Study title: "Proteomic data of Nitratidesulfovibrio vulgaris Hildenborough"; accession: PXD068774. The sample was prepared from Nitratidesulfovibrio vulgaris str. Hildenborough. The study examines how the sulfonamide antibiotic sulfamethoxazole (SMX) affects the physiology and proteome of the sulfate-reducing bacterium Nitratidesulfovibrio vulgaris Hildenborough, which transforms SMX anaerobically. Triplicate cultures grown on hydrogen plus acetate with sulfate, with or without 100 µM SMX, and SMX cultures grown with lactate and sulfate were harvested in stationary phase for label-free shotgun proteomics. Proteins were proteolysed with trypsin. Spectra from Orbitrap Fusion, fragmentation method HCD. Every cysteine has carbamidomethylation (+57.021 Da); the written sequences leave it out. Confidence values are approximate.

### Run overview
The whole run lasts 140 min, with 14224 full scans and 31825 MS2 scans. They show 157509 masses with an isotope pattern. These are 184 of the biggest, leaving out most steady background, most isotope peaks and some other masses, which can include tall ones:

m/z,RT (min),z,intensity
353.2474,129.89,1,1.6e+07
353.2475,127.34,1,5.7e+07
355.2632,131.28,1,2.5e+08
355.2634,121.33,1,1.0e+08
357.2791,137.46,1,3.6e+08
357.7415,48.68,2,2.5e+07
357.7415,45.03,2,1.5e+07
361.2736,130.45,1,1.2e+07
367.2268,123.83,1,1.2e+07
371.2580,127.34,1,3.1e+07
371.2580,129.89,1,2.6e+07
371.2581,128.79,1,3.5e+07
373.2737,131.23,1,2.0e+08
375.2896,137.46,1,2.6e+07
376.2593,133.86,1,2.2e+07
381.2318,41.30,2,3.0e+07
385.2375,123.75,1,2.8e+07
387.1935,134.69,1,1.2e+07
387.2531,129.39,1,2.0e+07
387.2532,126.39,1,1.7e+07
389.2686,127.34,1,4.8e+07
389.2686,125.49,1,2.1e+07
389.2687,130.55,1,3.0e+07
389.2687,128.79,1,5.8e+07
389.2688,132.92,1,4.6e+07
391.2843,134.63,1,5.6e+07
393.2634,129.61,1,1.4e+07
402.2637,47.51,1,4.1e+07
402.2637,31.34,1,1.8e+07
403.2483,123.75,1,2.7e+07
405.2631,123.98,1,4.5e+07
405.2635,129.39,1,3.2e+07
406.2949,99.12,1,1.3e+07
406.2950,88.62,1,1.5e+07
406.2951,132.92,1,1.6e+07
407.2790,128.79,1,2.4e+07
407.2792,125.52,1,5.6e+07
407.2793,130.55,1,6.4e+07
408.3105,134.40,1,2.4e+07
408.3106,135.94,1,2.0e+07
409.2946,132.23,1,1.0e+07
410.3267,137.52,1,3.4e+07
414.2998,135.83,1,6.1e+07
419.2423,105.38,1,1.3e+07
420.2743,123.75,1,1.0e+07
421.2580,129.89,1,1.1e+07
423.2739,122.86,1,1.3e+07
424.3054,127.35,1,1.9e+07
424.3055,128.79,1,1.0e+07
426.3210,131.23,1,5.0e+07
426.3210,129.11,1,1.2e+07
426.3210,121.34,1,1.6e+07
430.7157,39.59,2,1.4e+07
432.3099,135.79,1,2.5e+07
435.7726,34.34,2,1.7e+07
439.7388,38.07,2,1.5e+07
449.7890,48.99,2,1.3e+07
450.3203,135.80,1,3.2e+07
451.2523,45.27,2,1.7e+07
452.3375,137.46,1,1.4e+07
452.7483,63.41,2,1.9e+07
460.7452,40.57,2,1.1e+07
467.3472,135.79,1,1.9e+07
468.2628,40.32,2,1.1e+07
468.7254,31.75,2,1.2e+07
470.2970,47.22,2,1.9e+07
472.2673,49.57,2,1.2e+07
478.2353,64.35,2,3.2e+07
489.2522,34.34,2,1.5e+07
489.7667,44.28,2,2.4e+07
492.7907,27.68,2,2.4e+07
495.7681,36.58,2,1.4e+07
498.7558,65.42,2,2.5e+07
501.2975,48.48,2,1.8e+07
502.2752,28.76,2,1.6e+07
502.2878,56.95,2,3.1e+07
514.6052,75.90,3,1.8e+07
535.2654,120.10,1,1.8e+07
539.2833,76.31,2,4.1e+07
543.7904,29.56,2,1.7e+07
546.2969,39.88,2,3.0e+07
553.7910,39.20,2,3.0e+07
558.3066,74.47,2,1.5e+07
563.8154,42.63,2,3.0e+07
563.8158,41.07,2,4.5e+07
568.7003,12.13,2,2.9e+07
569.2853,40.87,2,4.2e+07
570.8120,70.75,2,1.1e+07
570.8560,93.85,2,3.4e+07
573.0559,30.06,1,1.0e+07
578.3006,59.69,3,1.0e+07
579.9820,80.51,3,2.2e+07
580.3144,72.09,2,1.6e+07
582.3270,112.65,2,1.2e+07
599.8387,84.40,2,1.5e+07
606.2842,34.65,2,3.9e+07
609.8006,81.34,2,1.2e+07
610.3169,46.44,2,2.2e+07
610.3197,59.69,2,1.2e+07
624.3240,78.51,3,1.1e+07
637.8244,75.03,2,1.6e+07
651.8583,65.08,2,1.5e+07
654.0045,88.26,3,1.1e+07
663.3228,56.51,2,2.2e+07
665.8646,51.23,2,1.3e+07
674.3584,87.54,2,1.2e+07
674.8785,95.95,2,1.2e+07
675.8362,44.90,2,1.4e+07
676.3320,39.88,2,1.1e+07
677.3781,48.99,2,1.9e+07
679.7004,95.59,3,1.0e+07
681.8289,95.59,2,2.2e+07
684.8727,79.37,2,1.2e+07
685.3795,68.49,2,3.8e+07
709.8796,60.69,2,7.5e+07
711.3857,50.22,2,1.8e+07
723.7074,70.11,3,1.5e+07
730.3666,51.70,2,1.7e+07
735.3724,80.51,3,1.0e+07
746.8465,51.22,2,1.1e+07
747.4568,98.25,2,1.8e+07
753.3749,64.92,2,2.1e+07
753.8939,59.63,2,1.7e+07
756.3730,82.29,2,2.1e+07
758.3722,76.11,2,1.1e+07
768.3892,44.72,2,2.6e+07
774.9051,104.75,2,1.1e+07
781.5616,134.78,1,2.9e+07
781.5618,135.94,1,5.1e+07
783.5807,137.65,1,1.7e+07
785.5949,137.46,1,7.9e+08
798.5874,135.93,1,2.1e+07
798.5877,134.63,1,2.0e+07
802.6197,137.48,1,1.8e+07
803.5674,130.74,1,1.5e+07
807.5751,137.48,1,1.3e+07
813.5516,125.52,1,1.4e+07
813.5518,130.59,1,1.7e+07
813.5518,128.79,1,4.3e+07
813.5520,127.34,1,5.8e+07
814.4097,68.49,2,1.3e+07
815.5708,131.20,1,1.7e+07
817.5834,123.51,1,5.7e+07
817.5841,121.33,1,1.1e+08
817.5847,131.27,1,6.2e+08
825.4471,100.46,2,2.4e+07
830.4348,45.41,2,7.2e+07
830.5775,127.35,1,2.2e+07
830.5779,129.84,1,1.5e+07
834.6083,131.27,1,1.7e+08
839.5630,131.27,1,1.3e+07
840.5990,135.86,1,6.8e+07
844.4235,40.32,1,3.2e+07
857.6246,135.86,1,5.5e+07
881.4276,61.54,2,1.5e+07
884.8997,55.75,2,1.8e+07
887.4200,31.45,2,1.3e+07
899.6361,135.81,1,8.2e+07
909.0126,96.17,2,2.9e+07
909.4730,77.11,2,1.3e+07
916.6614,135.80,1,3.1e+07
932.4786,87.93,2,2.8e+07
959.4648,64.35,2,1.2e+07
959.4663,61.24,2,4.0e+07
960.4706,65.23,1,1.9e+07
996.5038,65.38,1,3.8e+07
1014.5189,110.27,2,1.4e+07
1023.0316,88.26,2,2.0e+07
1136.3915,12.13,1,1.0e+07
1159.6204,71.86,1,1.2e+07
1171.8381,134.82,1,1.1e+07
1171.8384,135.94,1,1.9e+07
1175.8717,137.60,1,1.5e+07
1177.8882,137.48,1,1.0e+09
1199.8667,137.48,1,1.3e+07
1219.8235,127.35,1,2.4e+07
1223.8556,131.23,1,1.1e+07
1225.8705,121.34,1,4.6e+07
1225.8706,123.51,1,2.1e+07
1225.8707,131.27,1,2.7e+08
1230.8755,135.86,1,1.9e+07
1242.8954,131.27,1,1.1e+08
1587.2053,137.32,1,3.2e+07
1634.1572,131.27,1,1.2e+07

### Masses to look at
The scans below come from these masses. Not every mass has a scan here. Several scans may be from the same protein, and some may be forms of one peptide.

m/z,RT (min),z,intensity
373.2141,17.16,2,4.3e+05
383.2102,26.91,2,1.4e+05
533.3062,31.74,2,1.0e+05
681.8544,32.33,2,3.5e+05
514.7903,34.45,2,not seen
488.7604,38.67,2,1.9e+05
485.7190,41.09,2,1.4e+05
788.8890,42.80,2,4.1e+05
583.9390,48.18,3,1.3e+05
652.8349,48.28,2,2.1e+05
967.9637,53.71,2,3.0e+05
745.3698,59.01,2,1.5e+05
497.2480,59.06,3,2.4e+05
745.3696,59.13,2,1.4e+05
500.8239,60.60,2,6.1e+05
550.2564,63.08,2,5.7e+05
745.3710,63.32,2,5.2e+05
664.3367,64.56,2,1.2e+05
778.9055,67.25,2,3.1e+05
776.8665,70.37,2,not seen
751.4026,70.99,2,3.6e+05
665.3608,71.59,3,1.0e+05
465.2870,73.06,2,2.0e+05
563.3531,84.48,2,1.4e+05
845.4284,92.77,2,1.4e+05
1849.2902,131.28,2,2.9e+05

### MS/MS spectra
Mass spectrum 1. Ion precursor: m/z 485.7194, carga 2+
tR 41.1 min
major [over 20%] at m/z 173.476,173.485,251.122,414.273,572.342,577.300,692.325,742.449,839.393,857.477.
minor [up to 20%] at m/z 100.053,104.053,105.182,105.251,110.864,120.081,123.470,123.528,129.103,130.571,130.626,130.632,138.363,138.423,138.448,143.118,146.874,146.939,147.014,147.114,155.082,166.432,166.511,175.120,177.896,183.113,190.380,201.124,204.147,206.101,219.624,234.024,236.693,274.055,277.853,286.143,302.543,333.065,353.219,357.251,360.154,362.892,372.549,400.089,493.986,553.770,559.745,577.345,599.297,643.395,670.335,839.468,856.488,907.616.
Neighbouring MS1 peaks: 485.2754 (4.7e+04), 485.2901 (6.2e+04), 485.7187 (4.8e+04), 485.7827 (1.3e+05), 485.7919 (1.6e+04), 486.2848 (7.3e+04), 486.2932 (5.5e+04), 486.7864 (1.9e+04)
Proposed sequence: MFDSLSDR, probability 80%
From: Signal recognition particle protein (ffh, Q72DT9), if the peptide is right
Assigned peaks: 692.325 is y6 | 251.122 is a2 | 577.300 is y5 | 839.393 is y7 | 104.053 is imm. M | 175.120 is y1 | 120.081 is imm. F | 360.154 is y3-NH3
Probable co-eluting peptide: INGISAGPIK, charge 2, m/z 485.29; its peaks: 147.114 is y1 | 357.251 is y3 | 414.273 is y4 | 572.342 is y6 | 742.449 is y8 | 856.488 is y9

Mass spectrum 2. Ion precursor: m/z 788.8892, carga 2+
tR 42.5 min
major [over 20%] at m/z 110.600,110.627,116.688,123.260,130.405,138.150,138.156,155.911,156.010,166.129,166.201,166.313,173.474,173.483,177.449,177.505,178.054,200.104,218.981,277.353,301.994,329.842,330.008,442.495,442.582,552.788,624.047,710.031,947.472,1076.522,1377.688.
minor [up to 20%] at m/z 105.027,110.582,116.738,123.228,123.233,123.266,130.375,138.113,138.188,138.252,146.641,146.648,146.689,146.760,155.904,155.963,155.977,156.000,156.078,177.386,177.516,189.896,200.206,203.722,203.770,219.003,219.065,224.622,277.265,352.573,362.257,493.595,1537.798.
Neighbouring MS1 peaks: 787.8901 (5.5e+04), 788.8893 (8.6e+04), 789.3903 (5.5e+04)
Proposed sequence: AQSTIEADEAEALTK, probability 40%
From: Signal recognition particle protein (ffh, Q72DT9), if the peptide is right
Assigned peaks: 1076.522 is y10 | 1377.688 is y13 | 200.104 is b2 | 947.472 is y9

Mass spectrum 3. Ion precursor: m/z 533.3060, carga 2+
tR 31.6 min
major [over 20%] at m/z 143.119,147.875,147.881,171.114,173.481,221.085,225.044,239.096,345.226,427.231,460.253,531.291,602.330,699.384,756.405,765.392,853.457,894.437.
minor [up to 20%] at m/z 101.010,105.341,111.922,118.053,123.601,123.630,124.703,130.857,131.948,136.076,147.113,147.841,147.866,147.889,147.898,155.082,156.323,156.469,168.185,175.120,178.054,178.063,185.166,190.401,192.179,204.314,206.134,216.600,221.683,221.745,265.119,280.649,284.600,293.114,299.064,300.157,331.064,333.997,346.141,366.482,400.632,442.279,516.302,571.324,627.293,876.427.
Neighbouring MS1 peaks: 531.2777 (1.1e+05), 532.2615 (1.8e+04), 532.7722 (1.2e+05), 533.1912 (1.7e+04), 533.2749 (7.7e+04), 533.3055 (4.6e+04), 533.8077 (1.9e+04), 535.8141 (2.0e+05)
Proposed sequence: VLPGGAEVAPR, probability 99%
From: Efflux transporter, RND family, MFP subunit (DVU_0058, Q72G05)
Assigned peaks: 427.231 is y9(2+) | 756.405 is y8 | 853.457 is y9 | 699.384 is y7 | 185.166 is a2 | 175.120 is y1 | 442.279 is y4 | 571.324 is y5
Probable co-eluting peptide: AVEYAADLGR, charge 2, m/z 532.77; its peaks: 171.114 is b2 | 300.157 is b3 | 345.226 is y3 | 460.253 is y4 | 531.291 is y5 | 602.330 is y6 | 765.392 is y7 | 894.437 is y8

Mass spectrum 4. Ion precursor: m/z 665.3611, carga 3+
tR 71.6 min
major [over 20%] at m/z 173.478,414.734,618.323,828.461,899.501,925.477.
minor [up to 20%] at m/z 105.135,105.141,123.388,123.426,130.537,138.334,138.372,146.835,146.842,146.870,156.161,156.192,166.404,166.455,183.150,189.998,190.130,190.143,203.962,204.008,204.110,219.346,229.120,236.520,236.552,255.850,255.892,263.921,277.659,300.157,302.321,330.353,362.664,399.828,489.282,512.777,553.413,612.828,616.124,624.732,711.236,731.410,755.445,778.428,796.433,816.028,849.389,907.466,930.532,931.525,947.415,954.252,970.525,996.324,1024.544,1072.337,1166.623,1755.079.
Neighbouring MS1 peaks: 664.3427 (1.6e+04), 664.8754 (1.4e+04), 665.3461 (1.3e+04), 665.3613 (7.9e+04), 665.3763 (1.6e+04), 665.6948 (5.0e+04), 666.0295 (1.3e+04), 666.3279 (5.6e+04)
Proposed sequence: EASRPVGVEVAAPLEGVTGR, probability 90%
From: Efflux transporter, RND family, MFP subunit (DVU_0058, Q72G05)
Assigned peaks: 828.461 is y8 | 925.477 is b9 | 899.501 is y9 | 618.323 is y6 | 414.734 is y8(2+) | 512.777 is b10(2+) | 489.282 is y5 | 778.428 is b8-H2O | 796.433 is b8 | 907.466 is b9-H2O | 1166.623 is b12 | 1024.544 is b10 | 300.157 is int EVA | 731.410 is y7 | 229.120 is int VE

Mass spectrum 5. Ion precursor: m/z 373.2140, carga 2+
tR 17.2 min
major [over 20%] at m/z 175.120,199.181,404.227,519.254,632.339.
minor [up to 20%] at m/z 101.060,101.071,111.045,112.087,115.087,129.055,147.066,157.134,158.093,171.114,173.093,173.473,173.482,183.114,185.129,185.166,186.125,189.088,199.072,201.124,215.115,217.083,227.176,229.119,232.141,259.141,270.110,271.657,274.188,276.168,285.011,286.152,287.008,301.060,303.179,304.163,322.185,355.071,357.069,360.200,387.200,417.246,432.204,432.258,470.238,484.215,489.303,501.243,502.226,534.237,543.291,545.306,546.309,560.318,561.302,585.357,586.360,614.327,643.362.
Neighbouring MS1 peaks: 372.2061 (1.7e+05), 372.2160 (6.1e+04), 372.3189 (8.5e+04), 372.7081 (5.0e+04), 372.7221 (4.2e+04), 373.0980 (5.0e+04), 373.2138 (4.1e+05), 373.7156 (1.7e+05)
Proposed sequence: LLDTAGR, probability 70%; alternatively LIDTAGR, probability 20%
From: Signal recognition particle protein (ffh, Q72DT9)
Assigned peaks (best match): 519.254 is y5 | 199.181 is a2 | 404.227 is y4 | 175.120 is y1 | 632.339 is y6 | 158.093 is y1-NH3 | 215.115 is y2-NH3 | 286.152 is y3-NH3 | 501.243 is y5-H2O | 502.226 is y5-NH3 | 303.179 is y3 | 199.072 is int DT-H2O | 217.083 is int DT | 227.176 is b2 | 112.087 is imm. R-NH3 | 201.124 is int LD-CO | 387.200 is y4-NH3 | 232.141 is y2 | 173.093 is int TA | 189.088 is int DT-CO | 614.327 is y6-H2O | 229.119 is int LD

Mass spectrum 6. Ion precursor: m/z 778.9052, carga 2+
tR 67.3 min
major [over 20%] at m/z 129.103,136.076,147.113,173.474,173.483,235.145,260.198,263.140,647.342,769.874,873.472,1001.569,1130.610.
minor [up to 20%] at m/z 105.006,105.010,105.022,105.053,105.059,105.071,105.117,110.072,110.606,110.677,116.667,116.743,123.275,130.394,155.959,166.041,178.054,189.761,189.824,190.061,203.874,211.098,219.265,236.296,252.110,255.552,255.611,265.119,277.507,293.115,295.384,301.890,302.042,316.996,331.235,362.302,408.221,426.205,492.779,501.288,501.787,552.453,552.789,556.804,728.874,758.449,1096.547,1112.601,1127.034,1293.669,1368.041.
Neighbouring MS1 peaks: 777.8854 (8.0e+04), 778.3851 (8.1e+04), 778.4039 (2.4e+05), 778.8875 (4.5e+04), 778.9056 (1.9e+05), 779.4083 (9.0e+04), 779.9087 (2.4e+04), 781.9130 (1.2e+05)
Proposed sequence: unassigned
Some peaks fit a peptide that may have been co-isolated: VYYEKDANLEALK, charge 2, m/z 778.41; its peaks: 147.113 is y1 | 260.198 is y2 | 263.140 is b2 | 331.235 is y3 | 426.205 is b3 | 873.472 is y8 | 1001.569 is y9 | 1130.610 is y10 | 1293.669 is y11

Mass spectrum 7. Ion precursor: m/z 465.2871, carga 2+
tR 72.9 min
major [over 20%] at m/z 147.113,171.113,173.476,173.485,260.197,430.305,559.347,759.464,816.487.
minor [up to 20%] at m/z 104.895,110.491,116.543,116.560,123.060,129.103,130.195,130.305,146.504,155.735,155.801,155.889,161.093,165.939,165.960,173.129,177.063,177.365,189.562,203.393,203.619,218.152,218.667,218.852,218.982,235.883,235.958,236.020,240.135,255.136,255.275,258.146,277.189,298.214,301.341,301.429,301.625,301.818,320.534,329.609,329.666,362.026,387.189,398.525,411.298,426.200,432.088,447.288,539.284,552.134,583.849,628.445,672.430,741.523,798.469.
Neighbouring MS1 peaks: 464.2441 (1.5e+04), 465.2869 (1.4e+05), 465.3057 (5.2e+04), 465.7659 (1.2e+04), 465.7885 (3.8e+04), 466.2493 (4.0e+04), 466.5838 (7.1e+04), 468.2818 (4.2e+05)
Proposed sequence: LGSLEGILK, probability 99%
From: Signal recognition particle protein (ffh, Q72DT9)
Assigned peaks: 816.487 is y8 | 759.464 is y7 | 260.197 is y2 | 171.113 is b2 | 430.305 is y4 | 559.347 is y5 | 147.113 is y1 | 129.103 is y1-H2O | 258.146 is b3 | 539.284 is b6-H2O | 672.430 is y6 | 240.135 is b3-H2O | 387.189 is int GSLE | 798.469 is y8-H2O

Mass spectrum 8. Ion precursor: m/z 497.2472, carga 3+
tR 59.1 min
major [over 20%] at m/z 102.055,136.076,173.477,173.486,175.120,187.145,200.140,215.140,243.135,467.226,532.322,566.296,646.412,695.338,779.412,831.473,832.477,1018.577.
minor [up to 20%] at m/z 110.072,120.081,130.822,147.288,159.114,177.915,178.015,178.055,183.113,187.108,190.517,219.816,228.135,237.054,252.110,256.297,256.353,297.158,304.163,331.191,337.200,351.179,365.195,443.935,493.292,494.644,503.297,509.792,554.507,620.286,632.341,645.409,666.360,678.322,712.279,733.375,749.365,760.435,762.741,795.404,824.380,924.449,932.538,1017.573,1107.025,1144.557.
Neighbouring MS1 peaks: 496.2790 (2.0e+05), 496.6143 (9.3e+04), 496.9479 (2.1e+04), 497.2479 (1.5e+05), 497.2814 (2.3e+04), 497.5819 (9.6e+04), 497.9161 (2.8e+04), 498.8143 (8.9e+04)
Proposed sequence: VGGHLTTEEVYER, probability 99%
From: Ferric uptake regulation protein (DVU_0942, Q72DI7)
Assigned peaks: 467.226 is y3 | 566.296 is y4 | 175.120 is y1 | 695.338 is y5 | 136.076 is imm. Y | 102.055 is imm. E | 924.449 is b9 | 351.179 is b4 | 252.110 is int GGH | 304.163 is y2 | 666.360 is b7 | 365.195 is int GGHL | 110.072 is imm. H | 824.380 is y6 | 795.404 is b8
Probable co-eluting peptide: LENISVADLGTAKR, charge 3, m/z 496.28; its peaks: 243.135 is b2 | 532.322 is y5 | 645.409 is y6 | 760.435 is y7 | 831.473 is y8 | 1017.573 is y10

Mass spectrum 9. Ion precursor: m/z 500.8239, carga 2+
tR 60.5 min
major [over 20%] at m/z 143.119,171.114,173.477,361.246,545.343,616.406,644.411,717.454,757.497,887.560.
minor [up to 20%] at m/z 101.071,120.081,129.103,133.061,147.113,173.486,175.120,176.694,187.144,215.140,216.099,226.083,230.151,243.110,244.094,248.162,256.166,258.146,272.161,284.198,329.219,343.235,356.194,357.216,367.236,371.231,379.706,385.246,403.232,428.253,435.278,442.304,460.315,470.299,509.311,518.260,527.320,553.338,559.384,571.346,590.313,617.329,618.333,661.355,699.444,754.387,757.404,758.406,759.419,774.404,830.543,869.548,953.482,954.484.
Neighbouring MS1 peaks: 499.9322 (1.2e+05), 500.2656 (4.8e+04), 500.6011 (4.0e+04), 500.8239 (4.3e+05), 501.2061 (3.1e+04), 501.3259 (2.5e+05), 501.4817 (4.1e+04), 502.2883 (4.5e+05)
Proposed sequence: LGITGVVLTK, probability 99%
From: Signal recognition particle protein (ffh, Q72DT9)
Assigned peaks: 717.454 is y7 | 887.560 is y9 | 616.406 is y6 | 361.246 is y3 | 143.119 is a2 | 171.114 is b2 | 460.315 is y4 | 248.162 is y2 | 830.543 is y8 | 215.140 is int IT | 258.146 is int TGV | 357.216 is int TGVV | 147.113 is y1 | 256.166 is int GVV | 435.278 is y9-H2O(2+) | 129.103 is y1-H2O | 187.144 is int IT-CO | 371.231 is int ITGV | 284.198 is b3 | 442.304 is y4-H2O | 699.444 is y7-H2O | 272.161 is int GIT | 869.548 is y9-H2O | 343.235 is y3-H2O | 559.384 is y5 | 230.151 is y2-H2O | 385.246 is b4 | 367.236 is b4-H2O
Probable co-eluting peptide: NQIVGILSR, charge 2, m/z 500.30; its peaks: 175.120 is y1 | 243.110 is b2 | 356.194 is b3 | 545.343 is y5 | 644.411 is y6 | 757.497 is y7

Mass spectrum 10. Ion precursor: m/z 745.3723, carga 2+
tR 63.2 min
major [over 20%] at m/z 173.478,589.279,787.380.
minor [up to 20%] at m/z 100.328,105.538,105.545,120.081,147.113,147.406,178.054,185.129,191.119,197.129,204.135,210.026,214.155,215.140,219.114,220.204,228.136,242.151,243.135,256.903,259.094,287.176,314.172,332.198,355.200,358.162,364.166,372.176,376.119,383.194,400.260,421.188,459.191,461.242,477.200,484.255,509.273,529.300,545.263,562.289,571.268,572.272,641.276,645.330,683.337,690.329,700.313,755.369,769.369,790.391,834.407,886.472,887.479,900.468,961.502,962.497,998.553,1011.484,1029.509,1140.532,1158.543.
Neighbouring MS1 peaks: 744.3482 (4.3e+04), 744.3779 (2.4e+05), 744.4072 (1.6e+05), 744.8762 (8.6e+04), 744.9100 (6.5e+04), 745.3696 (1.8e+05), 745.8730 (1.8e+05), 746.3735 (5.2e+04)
Proposed sequence: FALEEIPTPAGGCK, probability 99%
From: Thil AANH domain-containing protein (DVU_1091, Q72D39)
Assigned peaks: 787.380 is y8 | 589.279 is y6 | 219.114 is b2 | 900.468 is y9 | 372.176 is int LEE | 1158.543 is y11 | 332.198 is b3 | 1029.509 is y10 | 243.135 is int LE | 191.119 is a2 | 769.369 is y8-H2O | 421.188 is y4 | 120.081 is imm. F | 461.242 is b4 | 690.329 is y7 | 572.272 is b5-H2O | 215.140 is int LE-CO | 259.094 is int EE | 147.113 is y1 | 314.172 is int ALE | 571.268 is y11-NH3(2+) | 1140.532 is y11-H2O | 364.166 is y3 | 185.129 is int AL

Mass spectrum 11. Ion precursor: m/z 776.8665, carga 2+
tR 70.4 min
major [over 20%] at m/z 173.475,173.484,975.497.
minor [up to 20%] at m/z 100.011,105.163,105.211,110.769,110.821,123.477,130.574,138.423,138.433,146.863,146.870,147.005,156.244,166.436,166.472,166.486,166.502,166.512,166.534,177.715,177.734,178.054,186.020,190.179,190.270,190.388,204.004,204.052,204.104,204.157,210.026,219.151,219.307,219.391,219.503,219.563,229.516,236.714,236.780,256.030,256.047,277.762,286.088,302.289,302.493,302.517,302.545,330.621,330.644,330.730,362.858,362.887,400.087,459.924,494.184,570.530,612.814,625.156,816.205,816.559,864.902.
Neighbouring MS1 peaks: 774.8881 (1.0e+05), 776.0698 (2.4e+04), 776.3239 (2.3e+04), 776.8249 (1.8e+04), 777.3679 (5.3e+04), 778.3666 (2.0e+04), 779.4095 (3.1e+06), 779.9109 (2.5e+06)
Proposed sequence: not identified

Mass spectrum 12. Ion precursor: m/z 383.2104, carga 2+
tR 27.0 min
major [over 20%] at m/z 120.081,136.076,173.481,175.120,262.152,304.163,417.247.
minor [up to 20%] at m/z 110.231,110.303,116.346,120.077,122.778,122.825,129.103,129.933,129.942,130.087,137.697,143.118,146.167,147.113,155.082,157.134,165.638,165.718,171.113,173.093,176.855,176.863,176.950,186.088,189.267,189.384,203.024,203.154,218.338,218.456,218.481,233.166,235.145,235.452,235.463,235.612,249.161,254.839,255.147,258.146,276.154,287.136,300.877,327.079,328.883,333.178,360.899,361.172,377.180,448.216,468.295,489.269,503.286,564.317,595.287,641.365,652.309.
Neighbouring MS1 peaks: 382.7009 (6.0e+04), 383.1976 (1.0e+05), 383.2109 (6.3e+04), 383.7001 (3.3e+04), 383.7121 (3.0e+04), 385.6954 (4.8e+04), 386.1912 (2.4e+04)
Proposed sequence: YVGIGEK, probability 65%
From: Signal recognition particle protein (ffh, Q72DT9), if the peptide is right
Assigned peaks: 136.076 is imm. Y | 129.103 is y1-H2O | 235.145 is a2 | 503.286 is y5 | 333.178 is y3 | 147.113 is y1 | 258.146 is y2-H2O | 130.087 is y1-NH3 | 276.154 is y2

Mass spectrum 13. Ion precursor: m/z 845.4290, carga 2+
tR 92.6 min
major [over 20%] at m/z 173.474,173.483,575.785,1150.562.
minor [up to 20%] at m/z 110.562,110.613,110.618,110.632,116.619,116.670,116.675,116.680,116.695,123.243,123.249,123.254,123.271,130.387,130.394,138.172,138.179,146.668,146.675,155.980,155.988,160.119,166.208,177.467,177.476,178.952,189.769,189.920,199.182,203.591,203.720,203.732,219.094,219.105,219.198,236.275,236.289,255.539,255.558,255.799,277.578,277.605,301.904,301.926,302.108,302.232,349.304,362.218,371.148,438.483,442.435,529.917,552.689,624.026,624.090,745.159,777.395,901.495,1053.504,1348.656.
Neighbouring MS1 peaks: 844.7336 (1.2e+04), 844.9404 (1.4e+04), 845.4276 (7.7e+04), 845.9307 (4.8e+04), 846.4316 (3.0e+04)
Proposed sequence: LLDPTPFELSGMVDR, probability 90%
From: Thil AANH domain-containing protein (DVU_1091, Q72D39)
Assigned peaks: 1150.562 is y10 | 575.785 is y10(2+) | 777.395 is y7 | 1053.504 is y9 | 199.182 is a2 | 1348.656 is y12

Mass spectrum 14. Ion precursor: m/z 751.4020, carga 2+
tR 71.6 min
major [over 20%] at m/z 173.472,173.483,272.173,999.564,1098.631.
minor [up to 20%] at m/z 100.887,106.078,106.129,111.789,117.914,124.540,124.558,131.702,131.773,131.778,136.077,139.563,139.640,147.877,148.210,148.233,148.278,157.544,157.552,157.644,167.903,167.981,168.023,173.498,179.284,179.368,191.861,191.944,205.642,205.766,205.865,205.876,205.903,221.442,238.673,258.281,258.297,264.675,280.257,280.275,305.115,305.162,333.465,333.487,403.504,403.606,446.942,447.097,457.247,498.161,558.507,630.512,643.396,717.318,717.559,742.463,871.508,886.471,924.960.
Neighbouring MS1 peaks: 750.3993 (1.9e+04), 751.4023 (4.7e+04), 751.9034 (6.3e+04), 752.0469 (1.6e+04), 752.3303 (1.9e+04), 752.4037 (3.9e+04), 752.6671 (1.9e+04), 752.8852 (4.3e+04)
Proposed sequence: GSGTTVQEVNQLLR, probability 90%
From: Signal recognition particle protein (ffh, Q72DT9)
Assigned peaks: 999.564 is y8 | 1098.631 is y9 | 643.396 is y5 | 742.463 is y6 | 871.508 is y7

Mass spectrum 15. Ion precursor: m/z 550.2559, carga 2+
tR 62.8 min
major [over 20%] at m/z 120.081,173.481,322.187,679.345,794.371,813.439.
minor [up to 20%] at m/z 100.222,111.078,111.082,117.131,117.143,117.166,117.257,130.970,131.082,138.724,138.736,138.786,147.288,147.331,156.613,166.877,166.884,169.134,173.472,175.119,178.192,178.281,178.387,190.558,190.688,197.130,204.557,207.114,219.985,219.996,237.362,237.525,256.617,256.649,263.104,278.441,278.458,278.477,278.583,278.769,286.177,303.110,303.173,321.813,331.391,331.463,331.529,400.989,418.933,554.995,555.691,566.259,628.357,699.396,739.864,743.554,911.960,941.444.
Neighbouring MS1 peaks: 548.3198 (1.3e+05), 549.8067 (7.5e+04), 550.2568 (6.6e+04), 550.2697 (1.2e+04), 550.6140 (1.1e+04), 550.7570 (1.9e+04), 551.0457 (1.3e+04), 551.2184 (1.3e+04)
Proposed sequence: ASFDLEDFR, probability 99%
From: Signal recognition particle protein (ffh, Q72DT9)
Assigned peaks: 120.081 is imm. F | 322.187 is y2 | 794.371 is y6 | 679.345 is y5 | 941.444 is y7 | 566.259 is y4 | 175.119 is y1 | 131.082 is a2

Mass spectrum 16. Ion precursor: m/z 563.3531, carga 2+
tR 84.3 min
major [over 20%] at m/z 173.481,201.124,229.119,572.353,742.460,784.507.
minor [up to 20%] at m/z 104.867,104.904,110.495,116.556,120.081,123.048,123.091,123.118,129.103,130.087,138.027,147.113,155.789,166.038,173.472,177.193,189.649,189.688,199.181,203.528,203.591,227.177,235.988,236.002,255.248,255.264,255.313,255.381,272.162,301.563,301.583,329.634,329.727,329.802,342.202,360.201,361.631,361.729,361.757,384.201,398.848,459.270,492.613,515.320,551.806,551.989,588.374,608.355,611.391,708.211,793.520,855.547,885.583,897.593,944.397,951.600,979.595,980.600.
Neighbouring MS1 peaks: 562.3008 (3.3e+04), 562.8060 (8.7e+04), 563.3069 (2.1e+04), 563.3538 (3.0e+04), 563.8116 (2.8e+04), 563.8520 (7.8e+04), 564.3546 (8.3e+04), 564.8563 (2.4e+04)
Proposed sequence: DLLLRPLSAK, probability 90%
From: Thil AANH domain-containing protein (DVU_1091, Q72D39)
Assigned peaks: 201.124 is a2 | 784.507 is y7 | 229.119 is b2 | 147.113 is y1 | 897.593 is y8 | 129.103 is y1-H2O | 130.087 is y1-NH3 | 515.320 is y5 | 951.600 is a9 | 272.162 is int LSA | 611.391 is b5 | 979.595 is b9 | 342.202 is b3

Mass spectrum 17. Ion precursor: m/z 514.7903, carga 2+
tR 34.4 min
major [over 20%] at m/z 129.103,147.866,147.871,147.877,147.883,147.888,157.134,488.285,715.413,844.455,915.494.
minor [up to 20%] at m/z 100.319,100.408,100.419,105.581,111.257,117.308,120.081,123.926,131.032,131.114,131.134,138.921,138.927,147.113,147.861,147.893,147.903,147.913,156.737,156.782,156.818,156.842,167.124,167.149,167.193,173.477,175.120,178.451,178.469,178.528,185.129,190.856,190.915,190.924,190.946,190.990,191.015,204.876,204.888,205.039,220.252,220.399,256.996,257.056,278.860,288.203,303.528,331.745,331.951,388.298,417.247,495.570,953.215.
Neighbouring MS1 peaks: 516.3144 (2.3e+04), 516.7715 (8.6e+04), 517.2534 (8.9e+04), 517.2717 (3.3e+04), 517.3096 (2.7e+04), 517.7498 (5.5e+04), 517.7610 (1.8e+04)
Proposed sequence: LAEALDQLR, probability 98%
From: Efflux transporter, RND family, MFP subunit (DVU_0058, Q72G05)
Assigned peaks: 844.455 is y7 | 915.494 is y8 | 715.413 is y6 | 157.134 is a2 | 185.129 is b2 | 288.203 is y2 | 175.120 is y1

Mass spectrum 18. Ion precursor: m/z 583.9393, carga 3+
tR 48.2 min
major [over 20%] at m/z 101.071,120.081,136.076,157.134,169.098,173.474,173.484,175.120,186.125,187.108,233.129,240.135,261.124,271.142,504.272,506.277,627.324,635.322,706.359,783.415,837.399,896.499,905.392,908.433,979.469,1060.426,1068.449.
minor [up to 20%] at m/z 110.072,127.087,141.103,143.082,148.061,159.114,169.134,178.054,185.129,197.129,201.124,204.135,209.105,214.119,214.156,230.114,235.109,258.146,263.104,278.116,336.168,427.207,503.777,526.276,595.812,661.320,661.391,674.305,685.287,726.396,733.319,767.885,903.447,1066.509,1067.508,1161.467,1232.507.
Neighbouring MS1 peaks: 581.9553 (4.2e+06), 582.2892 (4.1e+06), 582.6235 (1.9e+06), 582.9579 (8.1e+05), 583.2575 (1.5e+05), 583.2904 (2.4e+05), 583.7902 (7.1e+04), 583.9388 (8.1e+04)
Proposed sequence: ALPVHATPDDGRDGEAE, probability 90%
From: Thil AANH domain-containing protein (DVU_1091, Q72D39)
Assigned peaks: 157.134 is a2 | 1060.426 is y10 | 185.129 is b2 | 1161.467 is y11 | 148.061 is y1 | 733.319 is y7 | 685.287 is y13(2+) | 1232.507 is y12 | 110.072 is imm. H

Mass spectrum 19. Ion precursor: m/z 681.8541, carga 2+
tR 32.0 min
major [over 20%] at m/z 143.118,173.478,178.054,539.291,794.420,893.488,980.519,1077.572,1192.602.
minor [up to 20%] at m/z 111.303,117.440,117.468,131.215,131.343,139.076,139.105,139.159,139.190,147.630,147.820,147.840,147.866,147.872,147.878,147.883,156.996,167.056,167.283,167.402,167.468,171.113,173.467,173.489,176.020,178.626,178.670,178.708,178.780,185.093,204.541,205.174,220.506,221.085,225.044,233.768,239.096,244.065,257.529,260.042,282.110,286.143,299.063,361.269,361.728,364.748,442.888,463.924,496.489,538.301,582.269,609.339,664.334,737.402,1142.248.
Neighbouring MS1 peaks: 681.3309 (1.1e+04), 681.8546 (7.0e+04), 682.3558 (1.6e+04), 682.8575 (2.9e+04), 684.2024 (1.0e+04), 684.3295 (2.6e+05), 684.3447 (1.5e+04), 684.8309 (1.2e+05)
Proposed sequence: AVDPSVGQATVYR, probability 99%
From: Ferric uptake regulation protein (DVU_0942, Q72DI7)
Assigned peaks: 794.420 is y7 | 1077.572 is y10 | 980.519 is y9 | 539.291 is y10(2+) | 143.118 is a2 | 893.488 is y8 | 1192.602 is y11 | 609.339 is y5 | 171.113 is b2 | 185.093 is int PS | 737.402 is y6 | 286.143 is b3 | 538.301 is y4

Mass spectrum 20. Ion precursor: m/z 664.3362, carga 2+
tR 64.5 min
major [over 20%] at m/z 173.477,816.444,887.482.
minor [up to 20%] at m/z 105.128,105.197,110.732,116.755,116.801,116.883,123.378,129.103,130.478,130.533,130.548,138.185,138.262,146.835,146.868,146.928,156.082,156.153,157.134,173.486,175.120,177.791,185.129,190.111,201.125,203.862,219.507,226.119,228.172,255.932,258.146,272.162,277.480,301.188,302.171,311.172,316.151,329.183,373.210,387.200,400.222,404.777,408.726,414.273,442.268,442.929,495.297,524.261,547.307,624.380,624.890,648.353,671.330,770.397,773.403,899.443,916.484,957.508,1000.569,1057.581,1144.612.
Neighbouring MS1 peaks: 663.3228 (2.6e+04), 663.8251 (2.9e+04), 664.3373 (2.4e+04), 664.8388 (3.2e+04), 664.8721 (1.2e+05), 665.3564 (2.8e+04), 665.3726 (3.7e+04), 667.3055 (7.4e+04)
Proposed sequence: LSDIEVFHPDR, probability 90%
From: Signal recognition particle protein (ffh, Q72DT9)
Assigned peaks: 671.330 is y5 | 899.443 is y7 | 316.151 is b3 | 175.120 is y1 | 770.397 is y6 | 524.261 is y4 | 201.125 is b2 | 387.200 is y3
Probable co-eluting peptide: LASGIAPATAMLGR, charge 2, m/z 664.87; its peaks: 185.129 is b2 | 272.162 is b3 | 329.183 is b4 | 442.268 is b5 | 547.307 is y5 | 648.353 is y6 | 816.444 is y8 | 887.482 is y9 | 1000.569 is y10 | 1057.581 is y11

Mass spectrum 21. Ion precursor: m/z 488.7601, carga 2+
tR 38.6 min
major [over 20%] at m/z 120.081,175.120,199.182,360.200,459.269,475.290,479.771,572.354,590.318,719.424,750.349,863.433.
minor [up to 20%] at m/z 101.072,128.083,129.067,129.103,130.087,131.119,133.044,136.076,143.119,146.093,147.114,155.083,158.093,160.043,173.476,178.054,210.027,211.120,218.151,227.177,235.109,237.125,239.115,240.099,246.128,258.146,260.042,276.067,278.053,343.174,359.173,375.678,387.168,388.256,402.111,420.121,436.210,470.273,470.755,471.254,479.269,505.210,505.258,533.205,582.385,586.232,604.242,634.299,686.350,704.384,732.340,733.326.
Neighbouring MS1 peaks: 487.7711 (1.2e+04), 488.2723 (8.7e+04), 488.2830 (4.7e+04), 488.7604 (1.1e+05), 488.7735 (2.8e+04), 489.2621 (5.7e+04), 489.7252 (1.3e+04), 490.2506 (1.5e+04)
Proposed sequence: LLCDSGLAK, probability 99%
From: Ferric uptake regulation protein (DVU_0942, Q72DI7)
Assigned peaks: 750.349 is y7 | 199.182 is a2 | 475.290 is y5 | 863.433 is y8 | 590.318 is y6 | 227.177 is b2 | 218.151 is y2 | 133.044 is imm. C(cam) | 129.103 is y1-H2O | 147.114 is y1 | 420.121 is int CDSG | 388.256 is y4 | 130.087 is y1-NH3 | 733.326 is y7-NH3 | 375.678 is y7(2+) | 732.340 is y7-H2O | 258.146 is int SGL

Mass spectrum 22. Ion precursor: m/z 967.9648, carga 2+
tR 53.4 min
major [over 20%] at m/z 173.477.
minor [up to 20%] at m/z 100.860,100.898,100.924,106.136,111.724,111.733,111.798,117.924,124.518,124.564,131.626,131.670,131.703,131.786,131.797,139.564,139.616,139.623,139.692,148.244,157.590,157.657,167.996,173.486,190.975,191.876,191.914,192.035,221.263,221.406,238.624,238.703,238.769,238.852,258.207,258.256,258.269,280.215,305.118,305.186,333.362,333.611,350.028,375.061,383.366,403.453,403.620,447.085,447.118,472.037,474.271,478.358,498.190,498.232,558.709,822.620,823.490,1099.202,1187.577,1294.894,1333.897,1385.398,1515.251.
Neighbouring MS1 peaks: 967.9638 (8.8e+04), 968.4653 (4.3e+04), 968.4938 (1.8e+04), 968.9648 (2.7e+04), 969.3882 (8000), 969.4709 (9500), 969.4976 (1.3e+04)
Proposed sequence: FSGQSQLDENNIQEGLR, probability 60%
From: Signal recognition particle protein (ffh, Q72DT9), if the peptide is right
Assigned peaks: 1187.577 is y10 | 474.271 is y4

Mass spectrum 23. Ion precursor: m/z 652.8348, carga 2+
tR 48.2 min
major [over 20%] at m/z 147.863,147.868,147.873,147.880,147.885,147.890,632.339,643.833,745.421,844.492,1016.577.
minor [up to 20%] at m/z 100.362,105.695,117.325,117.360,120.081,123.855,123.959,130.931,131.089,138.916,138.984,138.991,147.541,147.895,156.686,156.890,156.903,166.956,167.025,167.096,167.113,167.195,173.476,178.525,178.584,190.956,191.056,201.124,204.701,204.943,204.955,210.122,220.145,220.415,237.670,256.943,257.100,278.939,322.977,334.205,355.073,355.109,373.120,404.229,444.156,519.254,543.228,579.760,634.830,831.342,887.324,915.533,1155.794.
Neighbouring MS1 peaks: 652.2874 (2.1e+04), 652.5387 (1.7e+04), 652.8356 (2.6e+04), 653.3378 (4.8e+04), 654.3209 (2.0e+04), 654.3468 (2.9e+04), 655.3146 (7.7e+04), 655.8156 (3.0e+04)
Proposed sequence: QCTAVLLDTAGR, probability 99%
From: Signal recognition particle protein (ffh, Q72DT9)
Assigned peaks: 745.421 is y7 | 643.833 is precursor-H2O(2+) | 844.492 is y8 | 1016.577 is y10 | 632.339 is y6 | 915.533 is y9 | 404.229 is y4 | 543.228 is b5-NH3 | 373.120 is b3-NH3 | 444.156 is b4-NH3 | 519.254 is y5

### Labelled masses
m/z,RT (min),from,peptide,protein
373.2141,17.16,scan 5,LLDTAGR (I or L uncertain),ffh
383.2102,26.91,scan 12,YVGIGEK (uncertain),"ffh, if the peptide is right"
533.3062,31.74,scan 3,VLPGGAEVAPR,"Efflux transporter, RND family, MFP subunit (Q72G05)"
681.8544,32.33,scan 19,AVDPSVGQATVYR,Ferric uptake regulation protein (Q72DI7)
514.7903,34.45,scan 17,LAEALDQLR,"Efflux transporter, RND family, MFP subunit (Q72G05)"
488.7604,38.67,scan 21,LLCDSGLAK,Ferric uptake regulation protein (Q72DI7)
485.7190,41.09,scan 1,MFDSLSDR (uncertain),"ffh, if the peptide is right"
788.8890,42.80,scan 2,AQSTIEADEAEALTK (only a guess),"ffh, if the peptide is right"
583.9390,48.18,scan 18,ALPVHATPDDGRDGEAE,Thil AANH domain-containing protein (Q72D39)
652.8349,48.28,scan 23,QCTAVLLDTAGR,ffh
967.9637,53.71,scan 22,FSGQSQLDENNIQEGLR (uncertain),"ffh, if the peptide is right"
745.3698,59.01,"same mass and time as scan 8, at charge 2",VGGHLTTEEVYER,Ferric uptake regulation protein (Q72DI7)
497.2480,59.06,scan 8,VGGHLTTEEVYER,Ferric uptake regulation protein (Q72DI7)
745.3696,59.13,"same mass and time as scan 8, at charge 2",VGGHLTTEEVYER,Ferric uptake regulation protein (Q72DI7)
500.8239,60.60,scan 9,LGITGVVLTK,ffh
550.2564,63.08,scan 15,ASFDLEDFR,ffh
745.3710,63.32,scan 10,FALEEIPTPAGGCK,Thil AANH domain-containing protein (Q72D39)
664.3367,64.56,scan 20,LSDIEVFHPDR,ffh
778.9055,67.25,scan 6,unknown,-
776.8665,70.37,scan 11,unknown,-
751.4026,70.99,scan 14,GSGTTVQEVNQLLR,ffh
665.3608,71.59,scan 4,EASRPVGVEVAAPLEGVTGR,"Efflux transporter, RND family, MFP subunit (Q72G05)"
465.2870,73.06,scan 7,LGSLEGILK,ffh
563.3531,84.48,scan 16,DLLLRPLSAK,Thil AANH domain-containing protein (Q72D39)
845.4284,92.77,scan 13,LLDPTPFELSGMVDR,Thil AANH domain-containing protein (Q72D39)
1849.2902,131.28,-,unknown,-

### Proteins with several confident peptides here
- Scans 3, 4 and 17: 3 peptides of Efflux transporter, RND family, MFP subunit (DVU_0058, Q72G05). These scans cover residues 26-45, 172-180 and 373-383 of its 383 residues.
- Scans 5, 7, 9, 14, 15, 20 and 23: 7 peptides of Signal recognition particle protein (ffh, Q72DT9). These scans cover residues 182-193, 239-248, 278-288, 325-333, 342-350 and 404-417 of its 508 residues. Scans 1, 2, 12 and 22 may belong here too.
- Scans 8, 19 and 21: 3 peptides of Ferric uptake regulation protein (DVU_0942, Q72DI7). These scans cover residues 33-45, 48-60 and 64-72 of its 144 residues.
- Scans 10, 13, 16 and 18: 4 peptides of Thil AANH domain-containing protein (DVU_1091, Q72D39). These scans cover residues 139-163, 184-197 and 352-368 of its 368 residues.